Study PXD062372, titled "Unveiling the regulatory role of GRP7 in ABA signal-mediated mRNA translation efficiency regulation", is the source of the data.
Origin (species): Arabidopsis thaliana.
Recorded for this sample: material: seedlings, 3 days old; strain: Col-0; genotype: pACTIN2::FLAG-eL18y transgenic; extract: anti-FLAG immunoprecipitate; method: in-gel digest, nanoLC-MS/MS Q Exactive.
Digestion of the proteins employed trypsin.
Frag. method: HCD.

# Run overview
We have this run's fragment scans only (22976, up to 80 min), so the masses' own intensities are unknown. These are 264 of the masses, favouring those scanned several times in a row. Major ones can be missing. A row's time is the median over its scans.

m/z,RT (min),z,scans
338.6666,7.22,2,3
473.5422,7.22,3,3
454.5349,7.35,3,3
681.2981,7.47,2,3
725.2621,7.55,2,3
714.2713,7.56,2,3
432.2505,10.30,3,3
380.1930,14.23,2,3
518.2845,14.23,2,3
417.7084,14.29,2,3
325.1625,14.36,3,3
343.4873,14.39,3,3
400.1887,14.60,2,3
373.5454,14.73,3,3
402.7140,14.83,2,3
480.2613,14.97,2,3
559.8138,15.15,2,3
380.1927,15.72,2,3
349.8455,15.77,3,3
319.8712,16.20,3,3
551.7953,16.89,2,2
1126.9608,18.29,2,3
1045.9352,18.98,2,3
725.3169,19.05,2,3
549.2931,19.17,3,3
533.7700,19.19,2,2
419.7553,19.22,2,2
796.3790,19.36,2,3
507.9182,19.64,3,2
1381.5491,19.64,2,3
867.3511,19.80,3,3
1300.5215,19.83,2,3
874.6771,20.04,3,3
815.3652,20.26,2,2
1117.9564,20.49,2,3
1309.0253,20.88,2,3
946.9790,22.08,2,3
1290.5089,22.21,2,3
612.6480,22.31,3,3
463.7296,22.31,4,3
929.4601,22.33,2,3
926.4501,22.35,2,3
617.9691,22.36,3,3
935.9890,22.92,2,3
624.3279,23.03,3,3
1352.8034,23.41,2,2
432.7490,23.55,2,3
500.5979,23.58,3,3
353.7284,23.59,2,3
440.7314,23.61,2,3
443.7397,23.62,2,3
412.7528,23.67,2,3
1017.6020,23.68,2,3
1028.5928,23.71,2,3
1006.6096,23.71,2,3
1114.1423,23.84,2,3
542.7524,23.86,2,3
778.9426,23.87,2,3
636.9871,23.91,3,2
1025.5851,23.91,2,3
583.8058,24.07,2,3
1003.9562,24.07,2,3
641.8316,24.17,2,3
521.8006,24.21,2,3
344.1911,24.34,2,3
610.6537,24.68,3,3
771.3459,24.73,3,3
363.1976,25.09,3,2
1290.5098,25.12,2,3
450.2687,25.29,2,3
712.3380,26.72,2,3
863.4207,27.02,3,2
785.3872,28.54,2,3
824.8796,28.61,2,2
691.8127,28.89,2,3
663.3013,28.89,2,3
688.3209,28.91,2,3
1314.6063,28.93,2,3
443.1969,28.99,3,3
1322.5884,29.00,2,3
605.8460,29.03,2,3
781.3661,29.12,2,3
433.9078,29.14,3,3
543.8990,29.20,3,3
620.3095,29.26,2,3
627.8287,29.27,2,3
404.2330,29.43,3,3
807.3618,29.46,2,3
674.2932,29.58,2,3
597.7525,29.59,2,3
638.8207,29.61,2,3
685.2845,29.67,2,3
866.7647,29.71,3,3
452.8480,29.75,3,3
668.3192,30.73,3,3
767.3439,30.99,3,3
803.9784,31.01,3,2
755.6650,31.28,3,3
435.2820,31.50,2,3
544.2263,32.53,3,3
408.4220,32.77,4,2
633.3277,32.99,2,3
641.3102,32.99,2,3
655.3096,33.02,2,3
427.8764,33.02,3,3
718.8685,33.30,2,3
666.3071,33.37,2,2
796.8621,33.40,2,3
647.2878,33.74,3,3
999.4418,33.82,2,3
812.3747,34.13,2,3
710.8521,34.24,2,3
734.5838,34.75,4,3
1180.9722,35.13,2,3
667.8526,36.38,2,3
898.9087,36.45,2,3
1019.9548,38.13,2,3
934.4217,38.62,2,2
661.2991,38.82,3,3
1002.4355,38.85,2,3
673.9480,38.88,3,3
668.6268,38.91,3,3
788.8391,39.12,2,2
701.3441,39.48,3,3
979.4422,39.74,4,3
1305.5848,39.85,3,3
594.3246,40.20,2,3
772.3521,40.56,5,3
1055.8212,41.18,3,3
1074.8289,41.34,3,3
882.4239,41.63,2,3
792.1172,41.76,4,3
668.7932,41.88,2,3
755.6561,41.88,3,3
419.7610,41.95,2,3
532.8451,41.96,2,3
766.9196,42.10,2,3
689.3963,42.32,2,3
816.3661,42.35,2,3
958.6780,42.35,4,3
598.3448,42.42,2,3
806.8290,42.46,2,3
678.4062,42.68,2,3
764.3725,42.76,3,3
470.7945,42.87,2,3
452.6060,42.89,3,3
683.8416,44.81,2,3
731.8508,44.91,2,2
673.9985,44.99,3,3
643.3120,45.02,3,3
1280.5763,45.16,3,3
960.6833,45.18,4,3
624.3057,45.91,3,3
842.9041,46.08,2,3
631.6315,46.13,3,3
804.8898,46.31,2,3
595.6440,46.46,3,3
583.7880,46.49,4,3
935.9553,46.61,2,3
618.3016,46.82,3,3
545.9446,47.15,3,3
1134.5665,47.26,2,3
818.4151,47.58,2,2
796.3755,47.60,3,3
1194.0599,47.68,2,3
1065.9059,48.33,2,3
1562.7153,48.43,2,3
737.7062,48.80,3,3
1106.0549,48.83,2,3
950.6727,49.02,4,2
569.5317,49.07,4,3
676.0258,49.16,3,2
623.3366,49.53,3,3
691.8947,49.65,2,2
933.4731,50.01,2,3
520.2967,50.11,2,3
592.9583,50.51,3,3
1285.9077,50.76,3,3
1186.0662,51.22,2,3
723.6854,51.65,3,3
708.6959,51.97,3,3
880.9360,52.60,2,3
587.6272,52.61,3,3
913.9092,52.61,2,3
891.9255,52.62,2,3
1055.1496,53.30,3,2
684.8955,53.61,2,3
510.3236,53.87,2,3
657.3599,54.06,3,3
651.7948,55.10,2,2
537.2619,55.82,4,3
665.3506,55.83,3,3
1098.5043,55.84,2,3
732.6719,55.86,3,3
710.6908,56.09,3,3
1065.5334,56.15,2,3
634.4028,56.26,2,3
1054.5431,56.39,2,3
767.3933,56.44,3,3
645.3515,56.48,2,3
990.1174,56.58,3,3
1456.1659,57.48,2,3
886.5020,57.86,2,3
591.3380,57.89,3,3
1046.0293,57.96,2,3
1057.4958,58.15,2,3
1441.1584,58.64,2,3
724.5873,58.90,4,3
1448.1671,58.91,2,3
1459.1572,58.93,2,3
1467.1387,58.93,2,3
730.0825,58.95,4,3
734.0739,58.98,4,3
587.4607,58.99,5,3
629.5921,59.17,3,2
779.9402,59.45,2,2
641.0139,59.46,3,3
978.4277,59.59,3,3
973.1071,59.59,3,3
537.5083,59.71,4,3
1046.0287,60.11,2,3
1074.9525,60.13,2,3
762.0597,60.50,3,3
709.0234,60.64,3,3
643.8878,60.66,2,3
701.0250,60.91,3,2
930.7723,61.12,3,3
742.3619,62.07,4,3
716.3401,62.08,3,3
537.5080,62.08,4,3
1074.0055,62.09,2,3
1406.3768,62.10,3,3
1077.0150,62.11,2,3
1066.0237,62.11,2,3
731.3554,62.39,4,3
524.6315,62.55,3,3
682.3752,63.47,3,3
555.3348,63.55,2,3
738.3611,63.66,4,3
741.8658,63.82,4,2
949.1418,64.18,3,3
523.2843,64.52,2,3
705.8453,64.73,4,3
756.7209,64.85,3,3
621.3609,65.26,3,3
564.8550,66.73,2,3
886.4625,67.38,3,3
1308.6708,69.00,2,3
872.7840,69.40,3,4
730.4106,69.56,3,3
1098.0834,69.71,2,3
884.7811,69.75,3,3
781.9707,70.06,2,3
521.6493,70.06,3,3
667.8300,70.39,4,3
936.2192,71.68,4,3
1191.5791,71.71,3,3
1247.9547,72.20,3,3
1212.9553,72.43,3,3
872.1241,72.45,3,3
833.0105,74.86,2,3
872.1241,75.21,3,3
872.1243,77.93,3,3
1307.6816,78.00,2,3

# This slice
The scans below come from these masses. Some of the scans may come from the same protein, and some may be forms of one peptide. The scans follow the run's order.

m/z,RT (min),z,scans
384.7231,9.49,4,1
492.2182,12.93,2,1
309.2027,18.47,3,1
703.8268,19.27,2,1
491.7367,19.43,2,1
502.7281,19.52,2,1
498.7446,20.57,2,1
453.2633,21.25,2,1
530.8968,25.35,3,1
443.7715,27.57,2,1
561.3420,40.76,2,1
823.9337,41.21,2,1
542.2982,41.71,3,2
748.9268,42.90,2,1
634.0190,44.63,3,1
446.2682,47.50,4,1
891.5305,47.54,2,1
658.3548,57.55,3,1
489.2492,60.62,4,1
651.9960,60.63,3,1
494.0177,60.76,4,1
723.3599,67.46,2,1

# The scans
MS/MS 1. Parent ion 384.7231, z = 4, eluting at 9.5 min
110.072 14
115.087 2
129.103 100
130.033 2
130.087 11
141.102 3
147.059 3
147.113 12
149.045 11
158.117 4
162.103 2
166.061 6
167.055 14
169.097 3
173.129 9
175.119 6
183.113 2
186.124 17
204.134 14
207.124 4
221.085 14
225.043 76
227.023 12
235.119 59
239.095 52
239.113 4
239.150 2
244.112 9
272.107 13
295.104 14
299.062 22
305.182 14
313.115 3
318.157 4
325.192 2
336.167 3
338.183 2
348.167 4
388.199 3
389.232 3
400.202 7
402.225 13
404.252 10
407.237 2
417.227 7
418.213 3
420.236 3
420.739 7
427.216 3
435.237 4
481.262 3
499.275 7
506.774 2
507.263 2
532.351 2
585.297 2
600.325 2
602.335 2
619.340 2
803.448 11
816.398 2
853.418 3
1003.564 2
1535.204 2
Proposed peptide: IGKPHTVPC[Propionamide]KVTGK
Match confidence: favoured, 75%
Also possible: something else (outside chance, 25%)
Annotation:
y_1-H2O+ 129.103
y_2-H2O+ 186.124
Imm-H 110.072
y_3+ 305.182
y_2+ 204.134
y_7++ 402.225
y_1+ 147.113
y_7+ 803.448
y_1-NH3+ 130.087
y_4+ 404.252
b_3-H2O++ 141.102
y_9+ 1003.564
y_5+ 532.351
y_11++ 619.340
b_8-NH3++ 407.237

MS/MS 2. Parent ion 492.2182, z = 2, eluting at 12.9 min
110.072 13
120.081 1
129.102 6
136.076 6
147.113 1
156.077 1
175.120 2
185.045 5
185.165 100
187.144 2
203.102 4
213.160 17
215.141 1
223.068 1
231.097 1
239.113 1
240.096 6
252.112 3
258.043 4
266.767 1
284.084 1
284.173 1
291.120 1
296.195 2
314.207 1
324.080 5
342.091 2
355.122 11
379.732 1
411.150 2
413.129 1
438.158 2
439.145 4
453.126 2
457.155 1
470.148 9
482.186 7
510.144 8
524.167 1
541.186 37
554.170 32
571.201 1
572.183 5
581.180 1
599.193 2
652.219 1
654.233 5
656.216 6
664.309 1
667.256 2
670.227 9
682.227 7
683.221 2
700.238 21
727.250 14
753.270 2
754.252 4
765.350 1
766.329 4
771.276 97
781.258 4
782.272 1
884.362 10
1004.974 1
Proposed peptide: VITEGEDQA plus a sodium ion in place of a proton (+21.982 Da), site not determined
Match confidence: probable, 90%
Annotation:
a_2+ 185.165
y_7+ 771.276
y_5+ 541.186
b_2+ 213.160
y_3+ 355.122
y_8+ 884.362
y_6+ 670.227
int. GED[Cation:Na] 324.080
b_7+ 766.329
y_7-NH3+ 754.252
int. TE-CO 203.102
y_7-H2O+ 753.270
int. EGED[Cation:Na] 453.126
int. IT-CO 187.144
b_3-H2O+ 296.195
int. IT 215.141
y_6-H2O+ 652.219
int. TE 231.097
b_3+ 314.207

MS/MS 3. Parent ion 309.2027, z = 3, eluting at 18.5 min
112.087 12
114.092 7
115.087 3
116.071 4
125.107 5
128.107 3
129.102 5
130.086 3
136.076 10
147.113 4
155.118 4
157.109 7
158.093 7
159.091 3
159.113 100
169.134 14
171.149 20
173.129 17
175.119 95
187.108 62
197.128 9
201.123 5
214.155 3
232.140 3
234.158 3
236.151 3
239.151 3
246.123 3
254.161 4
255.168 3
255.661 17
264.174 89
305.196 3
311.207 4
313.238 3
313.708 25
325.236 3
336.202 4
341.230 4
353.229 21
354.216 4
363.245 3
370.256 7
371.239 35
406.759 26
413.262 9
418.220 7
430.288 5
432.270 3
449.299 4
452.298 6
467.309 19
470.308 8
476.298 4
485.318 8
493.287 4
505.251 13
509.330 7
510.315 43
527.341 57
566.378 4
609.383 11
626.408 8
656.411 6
Proposed peptide: LSVVPVRR
Match confidence: secure, 99%
Annotation:
int. SV-CO 159.113
y_1+ 175.119
y_4++ 264.174
int. SV 187.108
y_4+ 527.341
y_4-NH3+ 510.315
y_7++ 406.759
y_5++ 313.708
int. PVR 353.229
y_4-NH3++ 255.661
a_2+ 173.129
int. VP-CO 169.134
Imm-R-NH3 112.087
y_5-NH3+ 609.383
int. VP 197.128
y_3-NH3+ 413.262
y_5+ 626.408
y_1-NH3+ 158.093
y_1-H2O+ 157.109
y_4-H2O+ 509.330
int. VPVR 452.298
y_3+ 430.288
b_2+ 201.123
y_5-NH3++ 305.196
y_6++ 363.245

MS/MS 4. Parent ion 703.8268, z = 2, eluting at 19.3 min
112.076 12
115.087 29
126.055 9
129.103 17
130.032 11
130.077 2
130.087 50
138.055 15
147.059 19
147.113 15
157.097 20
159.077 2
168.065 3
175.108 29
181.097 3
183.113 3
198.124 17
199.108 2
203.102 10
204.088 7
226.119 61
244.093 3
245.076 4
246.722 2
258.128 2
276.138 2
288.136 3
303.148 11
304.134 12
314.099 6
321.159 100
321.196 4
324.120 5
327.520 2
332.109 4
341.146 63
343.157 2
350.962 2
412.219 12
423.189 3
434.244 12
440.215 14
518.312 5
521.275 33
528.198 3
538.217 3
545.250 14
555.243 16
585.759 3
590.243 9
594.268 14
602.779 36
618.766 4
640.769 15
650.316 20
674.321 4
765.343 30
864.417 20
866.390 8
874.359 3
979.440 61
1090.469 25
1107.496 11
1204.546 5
Proposed peptide: TTPQDVDESIC[Propionamide]K
Match confidence: probable, 90%
Annotation:
y_2+ 321.159
int. PQD 341.146
int. PQ 226.119
y_8+ 979.440
y_1-NH3+ 130.087
y_10++ 602.779
y_4+ 521.275
y_6+ 765.343
a_2+ 175.108
y_9-NH3+ 1090.469
y_7+ 864.417
y_5+ 650.316
int. PQ-CO 198.124
y_1-H2O+ 129.103
int. PQDVD 555.243
y_1+ 147.113
int. PQDV 440.215
y_10-NH3++ 594.268
y_9-H2O++ 545.250
y_2-NH3+ 304.134
y_3+ 434.244
y_2-H2O+ 303.148
y_9+ 1107.496
b_2+ 203.102
int. DES-H2O 314.099
y_10+ 1204.546
int. DE 245.076
int. DES 332.109
int. QD 244.093
int. IC[Propionamide] 288.136
int. TP-H2O 181.097
int. TP 199.108

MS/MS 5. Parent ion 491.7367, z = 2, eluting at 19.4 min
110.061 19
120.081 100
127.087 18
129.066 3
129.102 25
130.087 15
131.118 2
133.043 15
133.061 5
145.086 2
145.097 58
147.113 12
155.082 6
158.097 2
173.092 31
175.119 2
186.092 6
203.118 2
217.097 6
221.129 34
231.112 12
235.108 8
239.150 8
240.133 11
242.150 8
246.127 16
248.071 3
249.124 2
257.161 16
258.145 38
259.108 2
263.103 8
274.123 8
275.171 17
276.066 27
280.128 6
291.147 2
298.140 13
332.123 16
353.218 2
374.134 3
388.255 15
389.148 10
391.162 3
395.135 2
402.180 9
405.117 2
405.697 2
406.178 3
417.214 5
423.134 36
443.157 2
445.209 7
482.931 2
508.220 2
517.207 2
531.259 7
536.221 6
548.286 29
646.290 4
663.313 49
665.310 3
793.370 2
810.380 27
Proposed peptide: ATFDC[Carbamidomethyl]LQK
Match confidence: secure, 99%
Annotation:
Imm-F 120.081
a_2+ 145.097
y_5+ 663.313
y_2-NH3+ 258.145
int. FDC[Carbamidomethyl] 423.134
int. TF-CO 221.129
b_2+ 173.092
y_4+ 548.286
y_6+ 810.380
int. DC[Carbamidomethyl] 276.066
y_1-H2O+ 129.102
y_2+ 275.171
int. C[Carbamidomethyl]L-CO 246.127
y_2-H2O+ 257.161
y_1-NH3+ 130.087
Imm-C(cam) 133.043
y_3+ 388.255
int. TF-H2O 231.112
y_1+ 147.113
int. DC[Carbamidomethyl]L 389.148
int. C[Carbamidomethyl]LQ 402.180
int. LQ 242.150
int. FD-CO 235.108
int. FD 263.103
int. C[Carbamidomethyl]L 274.123
y_4-NH3+ 531.259
b_2-H2O+ 155.082
int. FDC[Carbamidomethyl]L 536.221
y_5-NH3+ 646.290
int. DC[Carbamidomethyl]-CO 248.071
y_6++ 405.697
int. DC[Carbamidomethyl]LQ 517.207
int. TF 249.124

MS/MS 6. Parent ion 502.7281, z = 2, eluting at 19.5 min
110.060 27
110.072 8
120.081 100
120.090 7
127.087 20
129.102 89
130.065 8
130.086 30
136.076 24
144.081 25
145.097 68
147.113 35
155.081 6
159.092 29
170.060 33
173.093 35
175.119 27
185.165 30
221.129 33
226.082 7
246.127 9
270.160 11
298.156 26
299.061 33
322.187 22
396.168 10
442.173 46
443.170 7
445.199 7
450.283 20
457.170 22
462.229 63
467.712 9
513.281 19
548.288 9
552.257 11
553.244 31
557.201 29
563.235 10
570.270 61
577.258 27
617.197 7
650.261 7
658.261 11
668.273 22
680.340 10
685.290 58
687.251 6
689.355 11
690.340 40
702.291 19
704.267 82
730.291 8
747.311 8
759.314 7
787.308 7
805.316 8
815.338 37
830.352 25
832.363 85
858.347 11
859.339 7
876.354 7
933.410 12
Compared with scan 5, this peptide measures about 21.98 Da heavier. The peaks in common include scan 5's b_2+, y_1+ and y_4+. Shifted by that mass: that scan's y_5+ to 685.290, y_6+ to 832.363.
Proposed peptide: ATFDC[Carbamidomethyl]LQK with a sodium ion in place of a proton (+21.982 Da) (unlocalised)
Match confidence: probable, 90%
Annotation:
Imm-F 120.081
y_1-H2O+ 129.102
y_6+ 832.363
a_2+ 145.097
y_5+ 685.290
y_6-NH3+ 815.338
y_1+ 147.113
b_2+ 173.093
y_1-NH3+ 130.086
a_7+ 830.352
y_5-NH3+ 668.273
b_4+ 457.170
a_6+ 702.291
y_7+ 933.410
b_7+ 858.347
y_4+ 548.288
b_6+ 730.291
b_5+ 617.197
b_2-H2O+ 155.081

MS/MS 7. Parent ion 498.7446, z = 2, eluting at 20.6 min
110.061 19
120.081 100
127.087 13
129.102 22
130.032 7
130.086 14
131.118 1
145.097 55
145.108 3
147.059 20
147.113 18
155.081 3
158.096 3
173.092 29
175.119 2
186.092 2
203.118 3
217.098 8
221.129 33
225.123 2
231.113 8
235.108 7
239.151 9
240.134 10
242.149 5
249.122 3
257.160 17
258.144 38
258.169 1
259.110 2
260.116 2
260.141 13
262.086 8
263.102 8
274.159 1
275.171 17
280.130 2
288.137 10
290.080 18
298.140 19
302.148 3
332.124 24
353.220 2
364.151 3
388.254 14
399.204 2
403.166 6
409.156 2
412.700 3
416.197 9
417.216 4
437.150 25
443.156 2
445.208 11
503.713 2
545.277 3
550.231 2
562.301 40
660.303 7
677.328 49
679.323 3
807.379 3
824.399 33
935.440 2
Against scan 5, the neutral mass is about 14.02 Da heavier. The peaks in common include scan 5's b_2+, y_1+, y_2+ and y_3+. Moved by the same mass, divided by the ion's charge: scan 5's y_4+ to 562.301, y_5+ to 677.328, y_6+ to 824.399, y_6++ to 412.700.
Proposed peptide: ATFDC[Propionamide]LQK
Match confidence: probable, 90%
Annotation:
Imm-F 120.081
a_2+ 145.097
y_5+ 677.328
y_4+ 562.301
y_2-NH3+ 258.144
y_6+ 824.399
int. TF-CO 221.129
b_2+ 173.092
int. FDC[Propionamide] 437.150
y_1-H2O+ 129.102
int. DC[Propionamide] 290.080
y_1+ 147.113
y_2+ 275.171
y_2-H2O+ 257.160
y_1-NH3+ 130.086
y_3+ 388.254
int. C[Propionamide]L-CO 260.141
int. C[Propionamide]L 288.137
int. C[Propionamide]LQ 416.197
int. FD 263.102
int. DC[Propionamide]-CO 262.086
int. TF-H2O 231.113
y_5-NH3+ 660.303
int. FD-CO 235.108
int. DC[Propionamide]L 403.166
int. LQ 242.149
b_2-H2O+ 155.081
y_4-NH3+ 545.277
y_6++ 412.700
y_6-NH3+ 807.379
int. TF 249.122
int. TFD 364.151
b_3-H2O+ 302.148
int. FDC[Propionamide]L 550.231

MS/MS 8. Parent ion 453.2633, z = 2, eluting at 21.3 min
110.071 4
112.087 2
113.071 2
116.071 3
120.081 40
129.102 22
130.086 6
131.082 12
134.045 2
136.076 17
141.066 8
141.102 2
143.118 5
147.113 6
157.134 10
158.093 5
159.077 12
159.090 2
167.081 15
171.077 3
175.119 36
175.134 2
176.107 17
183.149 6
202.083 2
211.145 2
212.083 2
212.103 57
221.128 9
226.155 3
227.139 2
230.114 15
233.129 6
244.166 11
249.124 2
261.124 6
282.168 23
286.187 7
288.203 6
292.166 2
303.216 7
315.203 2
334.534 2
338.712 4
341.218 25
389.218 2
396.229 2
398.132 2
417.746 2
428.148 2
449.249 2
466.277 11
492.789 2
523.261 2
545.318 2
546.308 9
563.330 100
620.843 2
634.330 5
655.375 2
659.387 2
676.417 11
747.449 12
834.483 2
Proposed peptide: ASALPYKR
Match confidence: secure, 99%
Annotation:
y_4+ 563.330
b_3-H2O+ 212.103
y_1+ 175.119
y_4++ 282.168
Imm-Y 136.076
b_3+ 230.114
b_2+ 159.077
y_6+ 747.449
a_2+ 131.082
y_5+ 676.417
y_3+ 466.277
y_4-NH3+ 546.308
b_2-H2O+ 141.066
y_2+ 303.216
y_2-NH3+ 286.187
int. PY-CO 233.129
int. PY 261.124
int. LP-CO 183.149
y_1-NH3+ 158.093
y_5++ 338.712
y_4-H2O+ 545.318
int. LP 211.145
int. PYK 389.218
Imm-R-NH3 112.087
int. YK 292.166
y_7+ 834.483
y_7++ 417.746
y_5-NH3+ 659.387
y_3-NH3+ 449.249

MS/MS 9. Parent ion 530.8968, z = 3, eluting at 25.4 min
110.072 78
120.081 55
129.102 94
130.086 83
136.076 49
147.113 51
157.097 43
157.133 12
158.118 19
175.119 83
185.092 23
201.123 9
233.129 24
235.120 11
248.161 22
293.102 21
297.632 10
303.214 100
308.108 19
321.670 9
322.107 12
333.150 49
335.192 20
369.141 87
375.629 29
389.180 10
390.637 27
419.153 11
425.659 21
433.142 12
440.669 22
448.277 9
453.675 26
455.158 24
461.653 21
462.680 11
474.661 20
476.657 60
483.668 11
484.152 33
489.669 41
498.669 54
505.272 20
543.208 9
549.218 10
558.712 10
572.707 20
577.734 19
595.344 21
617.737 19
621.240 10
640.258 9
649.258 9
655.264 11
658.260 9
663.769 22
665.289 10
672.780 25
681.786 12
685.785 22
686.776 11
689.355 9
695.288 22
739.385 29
Proposed peptide: SPYQEHTDFLSTK, carrying a calcium ion in place of two protons (+37.947 Da) at an undetermined site
Match confidence: probable, 90%
Annotation:
y_1-H2O+ 129.102
y_1-NH3+ 130.086
Imm-H 110.072
Imm-F 120.081
b_8++ 498.669
y_1+ 147.113
Imm-Y 136.076
a_2+ 157.097
b_8-H2O++ 489.669
b_6++ 390.637
b_2+ 185.092
y_2+ 248.161
y_11-NH3++ 695.288
y_5+ 595.344
y_3+ 335.192
int. PYQ 389.180
y_4+ 448.277

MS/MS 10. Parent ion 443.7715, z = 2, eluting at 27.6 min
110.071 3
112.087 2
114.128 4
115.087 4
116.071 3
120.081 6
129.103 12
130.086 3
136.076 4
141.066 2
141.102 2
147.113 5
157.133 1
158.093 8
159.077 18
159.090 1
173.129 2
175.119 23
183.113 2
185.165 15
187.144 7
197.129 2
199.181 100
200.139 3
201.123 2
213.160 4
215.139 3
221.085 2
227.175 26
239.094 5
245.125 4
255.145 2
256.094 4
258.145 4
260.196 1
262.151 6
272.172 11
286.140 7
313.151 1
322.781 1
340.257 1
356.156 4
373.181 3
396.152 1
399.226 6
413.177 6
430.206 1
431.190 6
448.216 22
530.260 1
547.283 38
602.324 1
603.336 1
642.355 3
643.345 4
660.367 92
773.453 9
Proposed peptide: LILVE[Carbamidomethyl]SR
Match confidence: probable, 90%
Annotation:
a_2+ 199.181
y_5+ 660.367
y_4+ 547.283
b_2+ 227.175
y_1+ 175.119
y_3+ 448.216
int. LV-CO 185.165
y_6+ 773.453
y_1-NH3+ 158.093
int. VE[Carbamidomethyl] 286.140
int. LVE[Carbamidomethyl] 399.226
y_3-NH3+ 431.190
y_2+ 262.151
int. VE[Carbamidomethyl]-CO 258.145
y_5-NH3+ 643.345
y_2-NH3+ 245.125
int. LV 213.160
y_5-H2O+ 642.355
Imm-R-NH3 112.087
y_4-NH3+ 530.260
y_3-H2O+ 430.206
b_3+ 340.257

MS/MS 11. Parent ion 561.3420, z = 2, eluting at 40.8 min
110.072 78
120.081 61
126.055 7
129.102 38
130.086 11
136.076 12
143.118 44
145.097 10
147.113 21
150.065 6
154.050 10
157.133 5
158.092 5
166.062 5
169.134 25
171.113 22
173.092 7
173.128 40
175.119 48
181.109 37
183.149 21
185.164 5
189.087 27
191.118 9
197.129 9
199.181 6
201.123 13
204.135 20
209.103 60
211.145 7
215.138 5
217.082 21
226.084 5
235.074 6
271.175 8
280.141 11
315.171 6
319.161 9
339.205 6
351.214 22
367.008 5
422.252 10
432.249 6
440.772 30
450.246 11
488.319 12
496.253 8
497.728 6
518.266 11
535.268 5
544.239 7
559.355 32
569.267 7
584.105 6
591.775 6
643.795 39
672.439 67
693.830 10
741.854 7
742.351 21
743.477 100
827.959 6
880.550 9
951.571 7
Proposed peptide: GIAHALATVLR
Match confidence: secure, 99%
Annotation:
y_7+ 743.477
Imm-H 110.072
y_6+ 672.439
y_1+ 175.119
a_2+ 143.118
y_5+ 559.355
y_8++ 440.772
b_2+ 171.113
y_4+ 488.319
b_5+ 450.246
int. AHA 280.141
a_5+ 422.252
y_2-NH3+ 271.175
y_9+ 951.571
y_1-NH3+ 158.092

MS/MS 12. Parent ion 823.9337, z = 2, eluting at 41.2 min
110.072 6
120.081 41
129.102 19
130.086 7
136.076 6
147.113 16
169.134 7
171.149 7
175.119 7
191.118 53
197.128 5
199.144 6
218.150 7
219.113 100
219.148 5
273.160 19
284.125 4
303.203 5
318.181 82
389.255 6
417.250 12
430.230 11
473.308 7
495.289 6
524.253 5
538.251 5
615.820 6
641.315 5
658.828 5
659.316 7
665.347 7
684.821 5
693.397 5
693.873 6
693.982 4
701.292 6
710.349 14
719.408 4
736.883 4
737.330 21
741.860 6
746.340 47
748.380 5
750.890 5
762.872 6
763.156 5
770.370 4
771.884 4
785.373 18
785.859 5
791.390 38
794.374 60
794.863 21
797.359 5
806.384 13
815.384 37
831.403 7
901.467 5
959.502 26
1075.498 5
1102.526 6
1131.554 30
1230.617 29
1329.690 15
Proposed peptide: AFVVVGDGNGHVGLGVK, carrying a sodium ion in place of a proton (+21.982 Da) at an undetermined site
Match confidence: probable, 90%
Annotation:
b_2+ 219.113
b_3+ 318.181
a_2+ 191.118
Imm-F 120.081
y_12+ 1131.554
y_13+ 1230.617
y_1-H2O+ 129.102
y_1+ 147.113
y_14+ 1329.690
b_7+ 710.349
b_4+ 417.250
y_1-NH3+ 130.086
y_14++ 665.347
y_5+ 473.308
int. VV-CO 171.149
int. VV 199.144
y_13++ 615.820
a_4+ 389.255
Imm-H 110.072
b_11+ 1075.498
b_11++ 538.251
y_3+ 303.203
b_16++ 750.890

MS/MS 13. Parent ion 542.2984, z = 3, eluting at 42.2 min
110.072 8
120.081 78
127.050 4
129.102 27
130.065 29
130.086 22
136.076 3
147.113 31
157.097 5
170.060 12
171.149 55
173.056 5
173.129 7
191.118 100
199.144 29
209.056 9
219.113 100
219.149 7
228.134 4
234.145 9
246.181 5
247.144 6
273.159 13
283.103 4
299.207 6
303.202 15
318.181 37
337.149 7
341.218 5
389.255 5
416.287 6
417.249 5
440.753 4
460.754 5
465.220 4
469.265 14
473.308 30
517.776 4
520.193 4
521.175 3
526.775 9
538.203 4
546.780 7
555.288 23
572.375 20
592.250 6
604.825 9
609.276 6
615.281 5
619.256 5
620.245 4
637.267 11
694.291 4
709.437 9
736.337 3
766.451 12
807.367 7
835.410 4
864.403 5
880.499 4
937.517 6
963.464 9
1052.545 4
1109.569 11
Against scan 12, this peptide measures about 21.98 Da lighter. Recurring here: that scan's b_2+, b_3+, b_4+, y_1+, y_3+ and y_5+. Moved by the same mass, divided by the ion's charge: that scan's y_12+ to 1109.569, y_13++ to 604.825.
Proposed peptide: AFVVVGDGNGHVGLGVK
Match confidence: secure, 99%
Annotation:
b_2+ 219.113
a_2+ 191.118
Imm-F 120.081
int. VV-CO 171.149
b_3+ 318.181
y_1+ 147.113
y_5+ 473.308
int. VV 199.144
y_1-H2O+ 129.102
y_12++ 555.288
y_1-NH3+ 130.086
y_6+ 572.375
y_3+ 303.202
y_10++ 469.265
y_8+ 766.451
y_12+ 1109.569
y_11++ 526.775
y_13++ 604.825
y_7+ 709.437
Imm-H 110.072
int. FV-CO 219.149
y_12-NH3++ 546.780
y_4+ 416.287
int. FV 247.144
y_10+ 937.517
int. VG 157.097
a_4+ 389.255
y_2+ 246.181
b_4+ 417.249
int. GD 173.056
y_10-NH3++ 460.754
y_9+ 880.499
int. GLG 228.134
y_9++ 440.753
y_11-H2O++ 517.776
y_11+ 1052.545

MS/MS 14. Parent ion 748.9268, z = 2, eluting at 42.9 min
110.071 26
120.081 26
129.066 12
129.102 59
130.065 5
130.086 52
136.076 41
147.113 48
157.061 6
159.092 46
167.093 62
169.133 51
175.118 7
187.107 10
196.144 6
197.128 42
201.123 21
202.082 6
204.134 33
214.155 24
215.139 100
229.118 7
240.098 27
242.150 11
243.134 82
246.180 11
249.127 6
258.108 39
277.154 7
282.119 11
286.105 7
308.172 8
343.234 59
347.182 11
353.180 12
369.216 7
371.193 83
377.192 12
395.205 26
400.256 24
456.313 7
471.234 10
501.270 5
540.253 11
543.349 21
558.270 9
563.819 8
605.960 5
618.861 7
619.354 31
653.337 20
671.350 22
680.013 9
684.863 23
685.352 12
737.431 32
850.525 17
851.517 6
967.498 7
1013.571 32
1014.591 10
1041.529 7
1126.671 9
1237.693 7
Proposed peptide: LEQIYLH[Carbamidomethyl]SLPVK
Match confidence: uncertain, 45%
Also possible: IEQIYLH[Carbamidomethyl]SLPVK (uncertain, 45%)
Annotation, assuming the first:
a_2+ 215.139
b_3+ 371.193
b_2+ 243.134
y_3+ 343.234
y_1-H2O+ 129.102
y_1-NH3+ 130.086
int. PV-CO 169.133
y_1+ 147.113
int. PV 197.128
Imm-Y 136.076
int. EQ 258.108
y_8+ 1013.571
y_6+ 737.431
y_10-NH3++ 619.354
int. EQ-H2O 240.098
Imm-H 110.071
int. LH[Carbamidomethyl]S 395.205
int. QI-CO 214.155
int. SL 201.123
y_5+ 543.349
y_7+ 850.525
int. LH[Carbamidomethyl]S-H2O 377.192
b_3-H2O+ 353.180
int. QI 242.150
int. H[Carbamidomethyl]S 282.119
y_2+ 246.180
int. YLH[Carbamidomethyl] 471.234
int. YLH[Carbamidomethyl]S 558.270
y_9+ 1126.671
int. LH[Carbamidomethyl] 308.172
y_10-NH3+ 1237.693
y_10-H2O++ 618.861
y_4+ 456.313
b_8+ 1041.529
int. IY 277.154
y_6++ 369.216

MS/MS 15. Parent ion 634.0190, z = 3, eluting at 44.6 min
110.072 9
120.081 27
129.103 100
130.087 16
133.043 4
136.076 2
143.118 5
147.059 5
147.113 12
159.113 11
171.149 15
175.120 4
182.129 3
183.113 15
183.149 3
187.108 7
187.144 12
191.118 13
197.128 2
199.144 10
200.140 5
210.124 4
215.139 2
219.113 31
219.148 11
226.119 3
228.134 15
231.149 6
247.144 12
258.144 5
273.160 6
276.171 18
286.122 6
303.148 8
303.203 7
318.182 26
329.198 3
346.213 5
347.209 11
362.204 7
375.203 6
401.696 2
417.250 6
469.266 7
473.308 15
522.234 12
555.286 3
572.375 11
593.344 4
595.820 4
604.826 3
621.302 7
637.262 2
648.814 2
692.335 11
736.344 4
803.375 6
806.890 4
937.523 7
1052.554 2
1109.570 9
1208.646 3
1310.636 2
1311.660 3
Compared with scan 13, the neutral mass is about 275.16 Da heavier. Shared peaks include scan 13's y_5+, y_6+, y_10+, y_10++, y_11+, y_12+, y_12++ and y_13++. Shifted by that mass: scan 13's b_3+ to 593.344 (b_5+ here).
Proposed peptide: FKAFVVVGDGNGHVGLGVK
Match confidence: secure, 99%
Annotation:
y_1-H2O+ 129.103
Imm-F 120.081
int. AFV 318.182
b_2+ 276.171
y_1-NH3+ 130.087
y_5+ 473.308
int. GLG 228.134
y_1+ 147.113
y_6+ 572.375
b_3+ 347.209
y_12+ 1109.570
Imm-H 110.072
y_10+ 937.523
y_10++ 469.266
y_3+ 303.203
int. AFVV 417.250
int. FVV 346.213
b_5+ 593.344
y_13-H2O++ 595.820
y_13++ 604.826
b_3-H2O+ 329.198
y_13+ 1208.646
b_13-NH3+ 1311.660
y_12++ 555.286
y_11+ 1052.554

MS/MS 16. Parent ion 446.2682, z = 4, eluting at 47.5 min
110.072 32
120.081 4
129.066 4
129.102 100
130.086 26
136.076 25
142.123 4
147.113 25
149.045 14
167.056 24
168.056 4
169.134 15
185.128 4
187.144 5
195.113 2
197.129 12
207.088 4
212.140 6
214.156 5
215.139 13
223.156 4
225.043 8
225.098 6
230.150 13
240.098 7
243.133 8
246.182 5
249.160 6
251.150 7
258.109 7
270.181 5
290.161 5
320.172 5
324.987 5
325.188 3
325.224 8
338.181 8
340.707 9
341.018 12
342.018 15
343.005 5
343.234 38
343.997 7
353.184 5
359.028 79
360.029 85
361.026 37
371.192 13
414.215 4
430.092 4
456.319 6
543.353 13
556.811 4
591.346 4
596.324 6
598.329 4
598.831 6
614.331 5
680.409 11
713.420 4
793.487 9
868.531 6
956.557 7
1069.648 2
Proposed peptide: ITKLEQIYLHSLPVK
Match confidence: favoured, 70%
Also possible: ITKIEQIYLHSLPVK (outside chance, 25%)
Annotation, assuming the first:
y_1-H2O+ 129.102
b_3+ 343.234
Imm-H 110.072
y_1-NH3+ 130.086
y_1+ 147.113
Imm-Y 136.076
b_2+ 215.139
y_5+ 543.353
int. LEQ 371.192
b_2-H2O+ 197.129
y_6+ 680.409
y_7+ 793.487
y_6++ 340.707
int. LHS 338.181
b_3-H2O+ 325.224
y_8+ 956.557
b_4+ 456.319
int. LEQ-H2O 353.184
int. LHS-H2O 320.172
a_2+ 187.144
y_2+ 246.182
b_6+ 713.420
int. YLH 414.215
y_9+ 1069.648

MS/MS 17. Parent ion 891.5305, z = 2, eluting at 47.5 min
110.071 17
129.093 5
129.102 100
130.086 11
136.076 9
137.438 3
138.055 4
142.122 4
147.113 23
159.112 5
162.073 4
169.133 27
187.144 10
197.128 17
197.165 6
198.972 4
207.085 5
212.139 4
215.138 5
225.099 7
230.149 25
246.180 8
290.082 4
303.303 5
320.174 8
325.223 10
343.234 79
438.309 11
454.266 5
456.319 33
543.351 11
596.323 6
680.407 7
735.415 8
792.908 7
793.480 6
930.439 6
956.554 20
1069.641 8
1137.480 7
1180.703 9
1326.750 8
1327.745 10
Proposed peptide: ITKLEQIYLHSLPVK
Match confidence: favoured, 70%
Also possible: ITKIEQIYLHSLPVK (outside chance, 25%)
Annotation, assuming the first:
y_1-H2O+ 129.102
b_3+ 343.234
b_4+ 456.319
int. TK 230.149
y_1+ 147.113
y_8+ 956.554
Imm-H 110.071
b_2-H2O+ 197.128
y_1-NH3+ 130.086
y_5+ 543.351
b_4-H2O+ 438.309
b_3-H2O+ 325.223
a_2+ 187.144
b_11+ iso1 1327.745
Imm-Y 136.076
y_9+ 1069.641
b_11+ 1326.750
y_2+ 246.180
y_6+ 680.407
int. HS 225.099
b_2+ 215.138
int. HS-H2O 207.085
int. TK-H2O 212.139

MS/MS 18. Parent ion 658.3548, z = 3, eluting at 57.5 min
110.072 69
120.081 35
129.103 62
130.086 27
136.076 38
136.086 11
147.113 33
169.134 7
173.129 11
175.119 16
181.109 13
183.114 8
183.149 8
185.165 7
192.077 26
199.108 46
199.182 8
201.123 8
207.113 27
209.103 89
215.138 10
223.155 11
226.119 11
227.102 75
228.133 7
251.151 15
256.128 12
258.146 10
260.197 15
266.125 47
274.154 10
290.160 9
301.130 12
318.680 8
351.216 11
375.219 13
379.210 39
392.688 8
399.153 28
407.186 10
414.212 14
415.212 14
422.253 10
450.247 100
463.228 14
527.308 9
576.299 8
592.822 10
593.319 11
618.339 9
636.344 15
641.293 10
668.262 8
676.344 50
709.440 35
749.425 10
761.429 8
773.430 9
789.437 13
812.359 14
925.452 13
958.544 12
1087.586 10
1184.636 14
Proposed peptide: AHGLAPEIPEDLYH[Carbamidomethyl]LIK
Match confidence: uncertain, 50%
Also possible: AHGLAPEIPED[Carbamidomethyl]LYHLIK (outside chance, 20%); something else (outside chance, 30%)
Annotation, assuming the first:
b_5+ 450.247
b_2+ 209.103
int. PE 227.102
Imm-H 110.072
y_1-H2O+ 129.103
b_7+ 676.344
b_3+ 266.125
int. PE-CO 199.108
b_4+ 379.210
Imm-Y 136.076
y_1+ 147.113
y_1-NH3+ 130.086
y_2+ 260.197
int. PEDLYH[Carbamidomethyl] 812.359
y_9+ 1184.636
a_2+ 181.109
b_8+ 789.437
y_7+ 958.544
a_4+ 351.216
y_9++ iso1 593.319
b_6++ 274.154
y_6++ 422.253
y_9++ 592.822
y_8+ 1087.586
a_8+ 761.429

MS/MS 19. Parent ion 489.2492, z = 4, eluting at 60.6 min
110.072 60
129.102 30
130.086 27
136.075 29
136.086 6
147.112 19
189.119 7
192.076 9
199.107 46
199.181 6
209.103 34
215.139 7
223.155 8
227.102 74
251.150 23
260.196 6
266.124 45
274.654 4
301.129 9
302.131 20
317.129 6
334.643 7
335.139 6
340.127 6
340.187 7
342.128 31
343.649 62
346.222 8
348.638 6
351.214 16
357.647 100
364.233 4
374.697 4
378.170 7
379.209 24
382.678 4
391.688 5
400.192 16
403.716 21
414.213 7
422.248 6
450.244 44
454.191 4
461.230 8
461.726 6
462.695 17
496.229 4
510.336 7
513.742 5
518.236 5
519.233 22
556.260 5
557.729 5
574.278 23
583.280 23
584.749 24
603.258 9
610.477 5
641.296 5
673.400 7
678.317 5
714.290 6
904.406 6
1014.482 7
Proposed peptide: AHGLAPEIPEDLYHLIK and a calcium ion in place of two protons (+37.947 Da), position not fixed by the fragments
Match confidence: probable, 90%
Annotation:
b_7++ 357.647
int. PE 227.102
Imm-H 110.072
int. PE-CO 199.107
b_3+ 266.124
b_5+ 450.244
b_2+ 209.103
int. PED 342.128
y_1-H2O+ 129.102
Imm-Y 136.075
y_1-NH3+ 130.086
b_4+ 379.209
b_11++ 584.749
int. HL 251.150
y_1+ 147.112
a_4+ 351.214
int. YH 301.129
int. HL-CO 223.155
int. IPE 340.187
int. LYH 414.213
y_5+ 673.400
y_4+ 510.336
y_2+ 260.196
b_7+ 714.290
a_5+ 422.248
b_7-H2O++ 348.638
b_12++ 641.296
b_10-H2O++ 518.236
int. HLI 364.233

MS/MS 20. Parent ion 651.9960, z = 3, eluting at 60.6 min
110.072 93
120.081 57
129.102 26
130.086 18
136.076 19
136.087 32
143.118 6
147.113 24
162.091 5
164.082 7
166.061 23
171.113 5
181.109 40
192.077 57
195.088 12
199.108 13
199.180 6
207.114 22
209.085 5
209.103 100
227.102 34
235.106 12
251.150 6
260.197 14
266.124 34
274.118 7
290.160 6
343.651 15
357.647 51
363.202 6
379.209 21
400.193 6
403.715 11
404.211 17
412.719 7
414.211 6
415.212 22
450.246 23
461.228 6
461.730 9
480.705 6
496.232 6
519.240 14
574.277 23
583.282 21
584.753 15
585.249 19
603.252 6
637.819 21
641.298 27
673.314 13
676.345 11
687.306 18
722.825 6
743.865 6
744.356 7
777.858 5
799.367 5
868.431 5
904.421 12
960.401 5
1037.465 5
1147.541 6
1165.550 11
The same neutral mass as scan 19, at another charge and at about the same time. A modification may sit on another residue here, which would move the fragments between the two sites. The peaks in common include scan 19's b_2+, b_3+, b_4+, b_5+, b_11++, b_12++, y_1+ and y_2+.
Proposed peptide: AHGLAPEIPEDLYHLIK and a calcium ion in place of two protons (+37.947 Da), position not fixed by the fragments
Match confidence: probable, 90%
Annotation:
b_2+ 209.103
Imm-H 110.072
a_2+ 181.109
int. PE 227.102
b_3+ 266.124
b_12++ 641.298
y_1-H2O+ 129.102
y_1+ 147.113
y_9-H2O++ 574.277
b_5+ 450.246
y_9++ 583.282
b_4+ 379.209
Imm-Y 136.076
y_1-NH3+ 130.086
b_11++ 584.753
y_2+ 260.197
int. PE-CO 199.108
int. HG 195.088
y_9+ 1165.550
b_7+ 676.345
y_12-NH3++ 744.356
b_13++ 722.825
int. HL 251.150
int. GL-CO 143.118
int. LYH 414.211
y_12-H2O++ 743.865
y_9-H2O+ 1147.541
int. GL 171.113

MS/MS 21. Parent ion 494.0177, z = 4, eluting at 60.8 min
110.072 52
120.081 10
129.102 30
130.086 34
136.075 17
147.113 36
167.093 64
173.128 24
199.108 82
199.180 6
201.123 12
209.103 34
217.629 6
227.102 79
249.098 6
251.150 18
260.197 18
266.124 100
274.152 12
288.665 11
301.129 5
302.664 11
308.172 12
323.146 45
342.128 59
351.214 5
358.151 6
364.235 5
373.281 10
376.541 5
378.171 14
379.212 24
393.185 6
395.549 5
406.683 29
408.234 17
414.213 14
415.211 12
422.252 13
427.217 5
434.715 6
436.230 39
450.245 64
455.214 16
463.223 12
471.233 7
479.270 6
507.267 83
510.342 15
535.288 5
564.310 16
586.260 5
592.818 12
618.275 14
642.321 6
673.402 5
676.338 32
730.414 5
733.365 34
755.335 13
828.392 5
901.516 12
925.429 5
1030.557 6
Proposed peptide: [Carbamidomethyl]-AHGLAPEIPEDLYHLIK
Match confidence: uncertain, 40%
Also possible: AH[Carbamidomethyl]GLAPEIPEDLYHLIK (outside chance, 35%); something else (outside chance, 25%)
Annotation, assuming the first:
b_2+ 266.124
b_5+ 507.267
int. PED 342.128
Imm-H 110.072
b_3+ 323.146
b_4+ 436.230
y_1+ 147.113
y_1-NH3+ 130.086
b_7+ 733.365
y_1-H2O+ 129.102
int. HGLA 379.212
y_2+ 260.197
Imm-Y 136.075
a_4+ 408.234
int. IPED 455.214
y_9++ 564.310
y_4+ 510.342
int. LYH 414.213
int. PEDLY 618.275
int. PEDLYH 755.335
y_7+ 901.516
int. HGL 308.172
b_6++ 302.664
y_3+ 373.281
a_5+ 479.270
y_8+ 1030.557
int. HLI 364.235
y_9+++ 376.541
y_5+ 673.402

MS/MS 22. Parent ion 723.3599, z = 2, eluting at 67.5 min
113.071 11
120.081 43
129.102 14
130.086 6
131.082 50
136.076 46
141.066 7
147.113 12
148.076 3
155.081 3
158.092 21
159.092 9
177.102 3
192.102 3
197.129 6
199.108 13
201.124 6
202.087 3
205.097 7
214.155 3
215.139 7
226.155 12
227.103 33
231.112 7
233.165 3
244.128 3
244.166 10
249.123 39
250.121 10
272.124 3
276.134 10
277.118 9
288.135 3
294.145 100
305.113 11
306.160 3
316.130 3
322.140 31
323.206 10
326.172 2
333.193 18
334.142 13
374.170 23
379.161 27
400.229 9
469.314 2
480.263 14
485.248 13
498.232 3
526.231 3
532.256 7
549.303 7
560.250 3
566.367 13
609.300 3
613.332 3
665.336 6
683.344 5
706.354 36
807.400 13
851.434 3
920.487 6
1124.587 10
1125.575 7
Proposed peptide: [Carbamidomethyl]-TYGFLTPEFWK
Match confidence: favoured, 70%
Also possible: something else (outside chance, 30%)
Annotation:
a_2+ 294.145
a_1+ 131.082
Imm-Y 136.076
Imm-F 120.081
int. EF-CO 249.123
y_5+ 706.354
int. PE 227.103
b_2+ 322.140
b_3+ 379.161
int. PEF 374.170
y_2+ 333.193
y_1-H2O+ 129.102
y_3+ 480.263
int. TP 199.108
y_6+ 807.400
y_1+ 147.113
y_9+ 1124.587
int. EF 277.118
Imm-W 159.092
int. GF 205.097
int. LT 215.139
y_1-NH3+ 130.086
y_7+ 920.487
int. LT-H2O 197.129
a_4+ 498.232
int. GF-CO 177.102
int. PEFW 560.250
b_4+ 526.231
y_4+ 609.300

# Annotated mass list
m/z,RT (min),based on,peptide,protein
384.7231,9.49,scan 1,IGKPHTVPC[Propionamide]KVTGK (uncertain),"RPS2B (or a close relative), if the peptide is right"
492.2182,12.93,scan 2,"VITEGEDQA and a sodium ion in place of a proton (+21.982 Da), position not fixed by the fragments",RPS2B (or a close relative)
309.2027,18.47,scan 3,LSVVPVRR,RPS2B (or a close relative)
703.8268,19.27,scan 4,TTPQDVDESIC[Propionamide]K,RPS13A
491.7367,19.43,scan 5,ATFDC[Carbamidomethyl]LQK,RPS2B (or a close relative)
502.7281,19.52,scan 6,ATFDC[Carbamidomethyl]LQK with a sodium ion in place of a proton (+21.982 Da); the site is not settled,RPS2B (or a close relative)
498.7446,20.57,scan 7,ATFDC[Propionamide]LQK,RPS2B (or a close relative)
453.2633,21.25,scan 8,ASALPYKR,RPS13A (or a close relative)
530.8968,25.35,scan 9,SPYQEHTDFLSTK with a calcium ion in place of two protons (+37.947 Da); the site is not settled,RPS2B (or a close relative)
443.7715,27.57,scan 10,LILVE[Carbamidomethyl]SR,RPS13A (or a close relative)
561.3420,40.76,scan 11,GIAHALATVLR,ADNT1
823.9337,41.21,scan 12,"AFVVVGDGNGHVGLGVK, carrying a sodium ion in place of a proton (+21.982 Da) at an undetermined site",RPS2B (or a close relative)
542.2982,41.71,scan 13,AFVVVGDGNGHVGLGVK,RPS2B (or a close relative)
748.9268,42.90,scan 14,LEQIYLH[Carbamidomethyl]SLPVK (I or L uncertain),RPS2B (or a close relative)
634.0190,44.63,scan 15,FKAFVVVGDGNGHVGLGVK,RPS2B (or a close relative)
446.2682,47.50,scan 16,ITKLEQIYLHSLPVK (I or L uncertain),RPS2B (or a close relative)
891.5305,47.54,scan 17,ITKLEQIYLHSLPVK (I or L uncertain),RPS2B (or a close relative)
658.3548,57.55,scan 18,AHGLAPEIPEDLYH[Carbamidomethyl]LIK (only a guess),"RPS13A (or a close relative), if the peptide is right"
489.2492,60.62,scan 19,AHGLAPEIPEDLYHLIK with a calcium ion in place of two protons (+37.947 Da); the site is not settled,RPS13A (or a close relative)
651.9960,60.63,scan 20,AHGLAPEIPEDLYHLIK with a calcium ion in place of two protons (+37.947 Da); the site is not settled,RPS13A (or a close relative)
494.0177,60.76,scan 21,[Carbamidomethyl]-AHGLAPEIPEDLYHLIK (only a guess),"RPS13A (or a close relative), if the peptide is right"
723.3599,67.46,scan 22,[Carbamidomethyl]-TYGFLTPEFWK (uncertain),"RPS2B (or a close relative), if the peptide is right"

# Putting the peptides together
- Scans 2, 3, 5, 6, 7, 9, 12, 13, 14, 15, 16 and 17: 8 peptides of Small ribosomal subunit protein uS5y/uS5u/uS5v (RPS2B, Q93VB8). These scans cover residues 68-82, 117-135, 153-160, 232-239, 257-269 and 276-284 of its 284 residues. Each could also come from a close relative. Scans 1 and 22 may belong here too.
- Scans 4, 8, 10, 19 and 20: 4 peptides of Small ribosomal subunit protein uS15z (RPS13A, P59223). These scans cover residues 13-20, 28-39, 77-93 and 115-121 of its 151 residues. 3 of the peptides could also come from a close relative. Scans 18 and 21 may belong here too.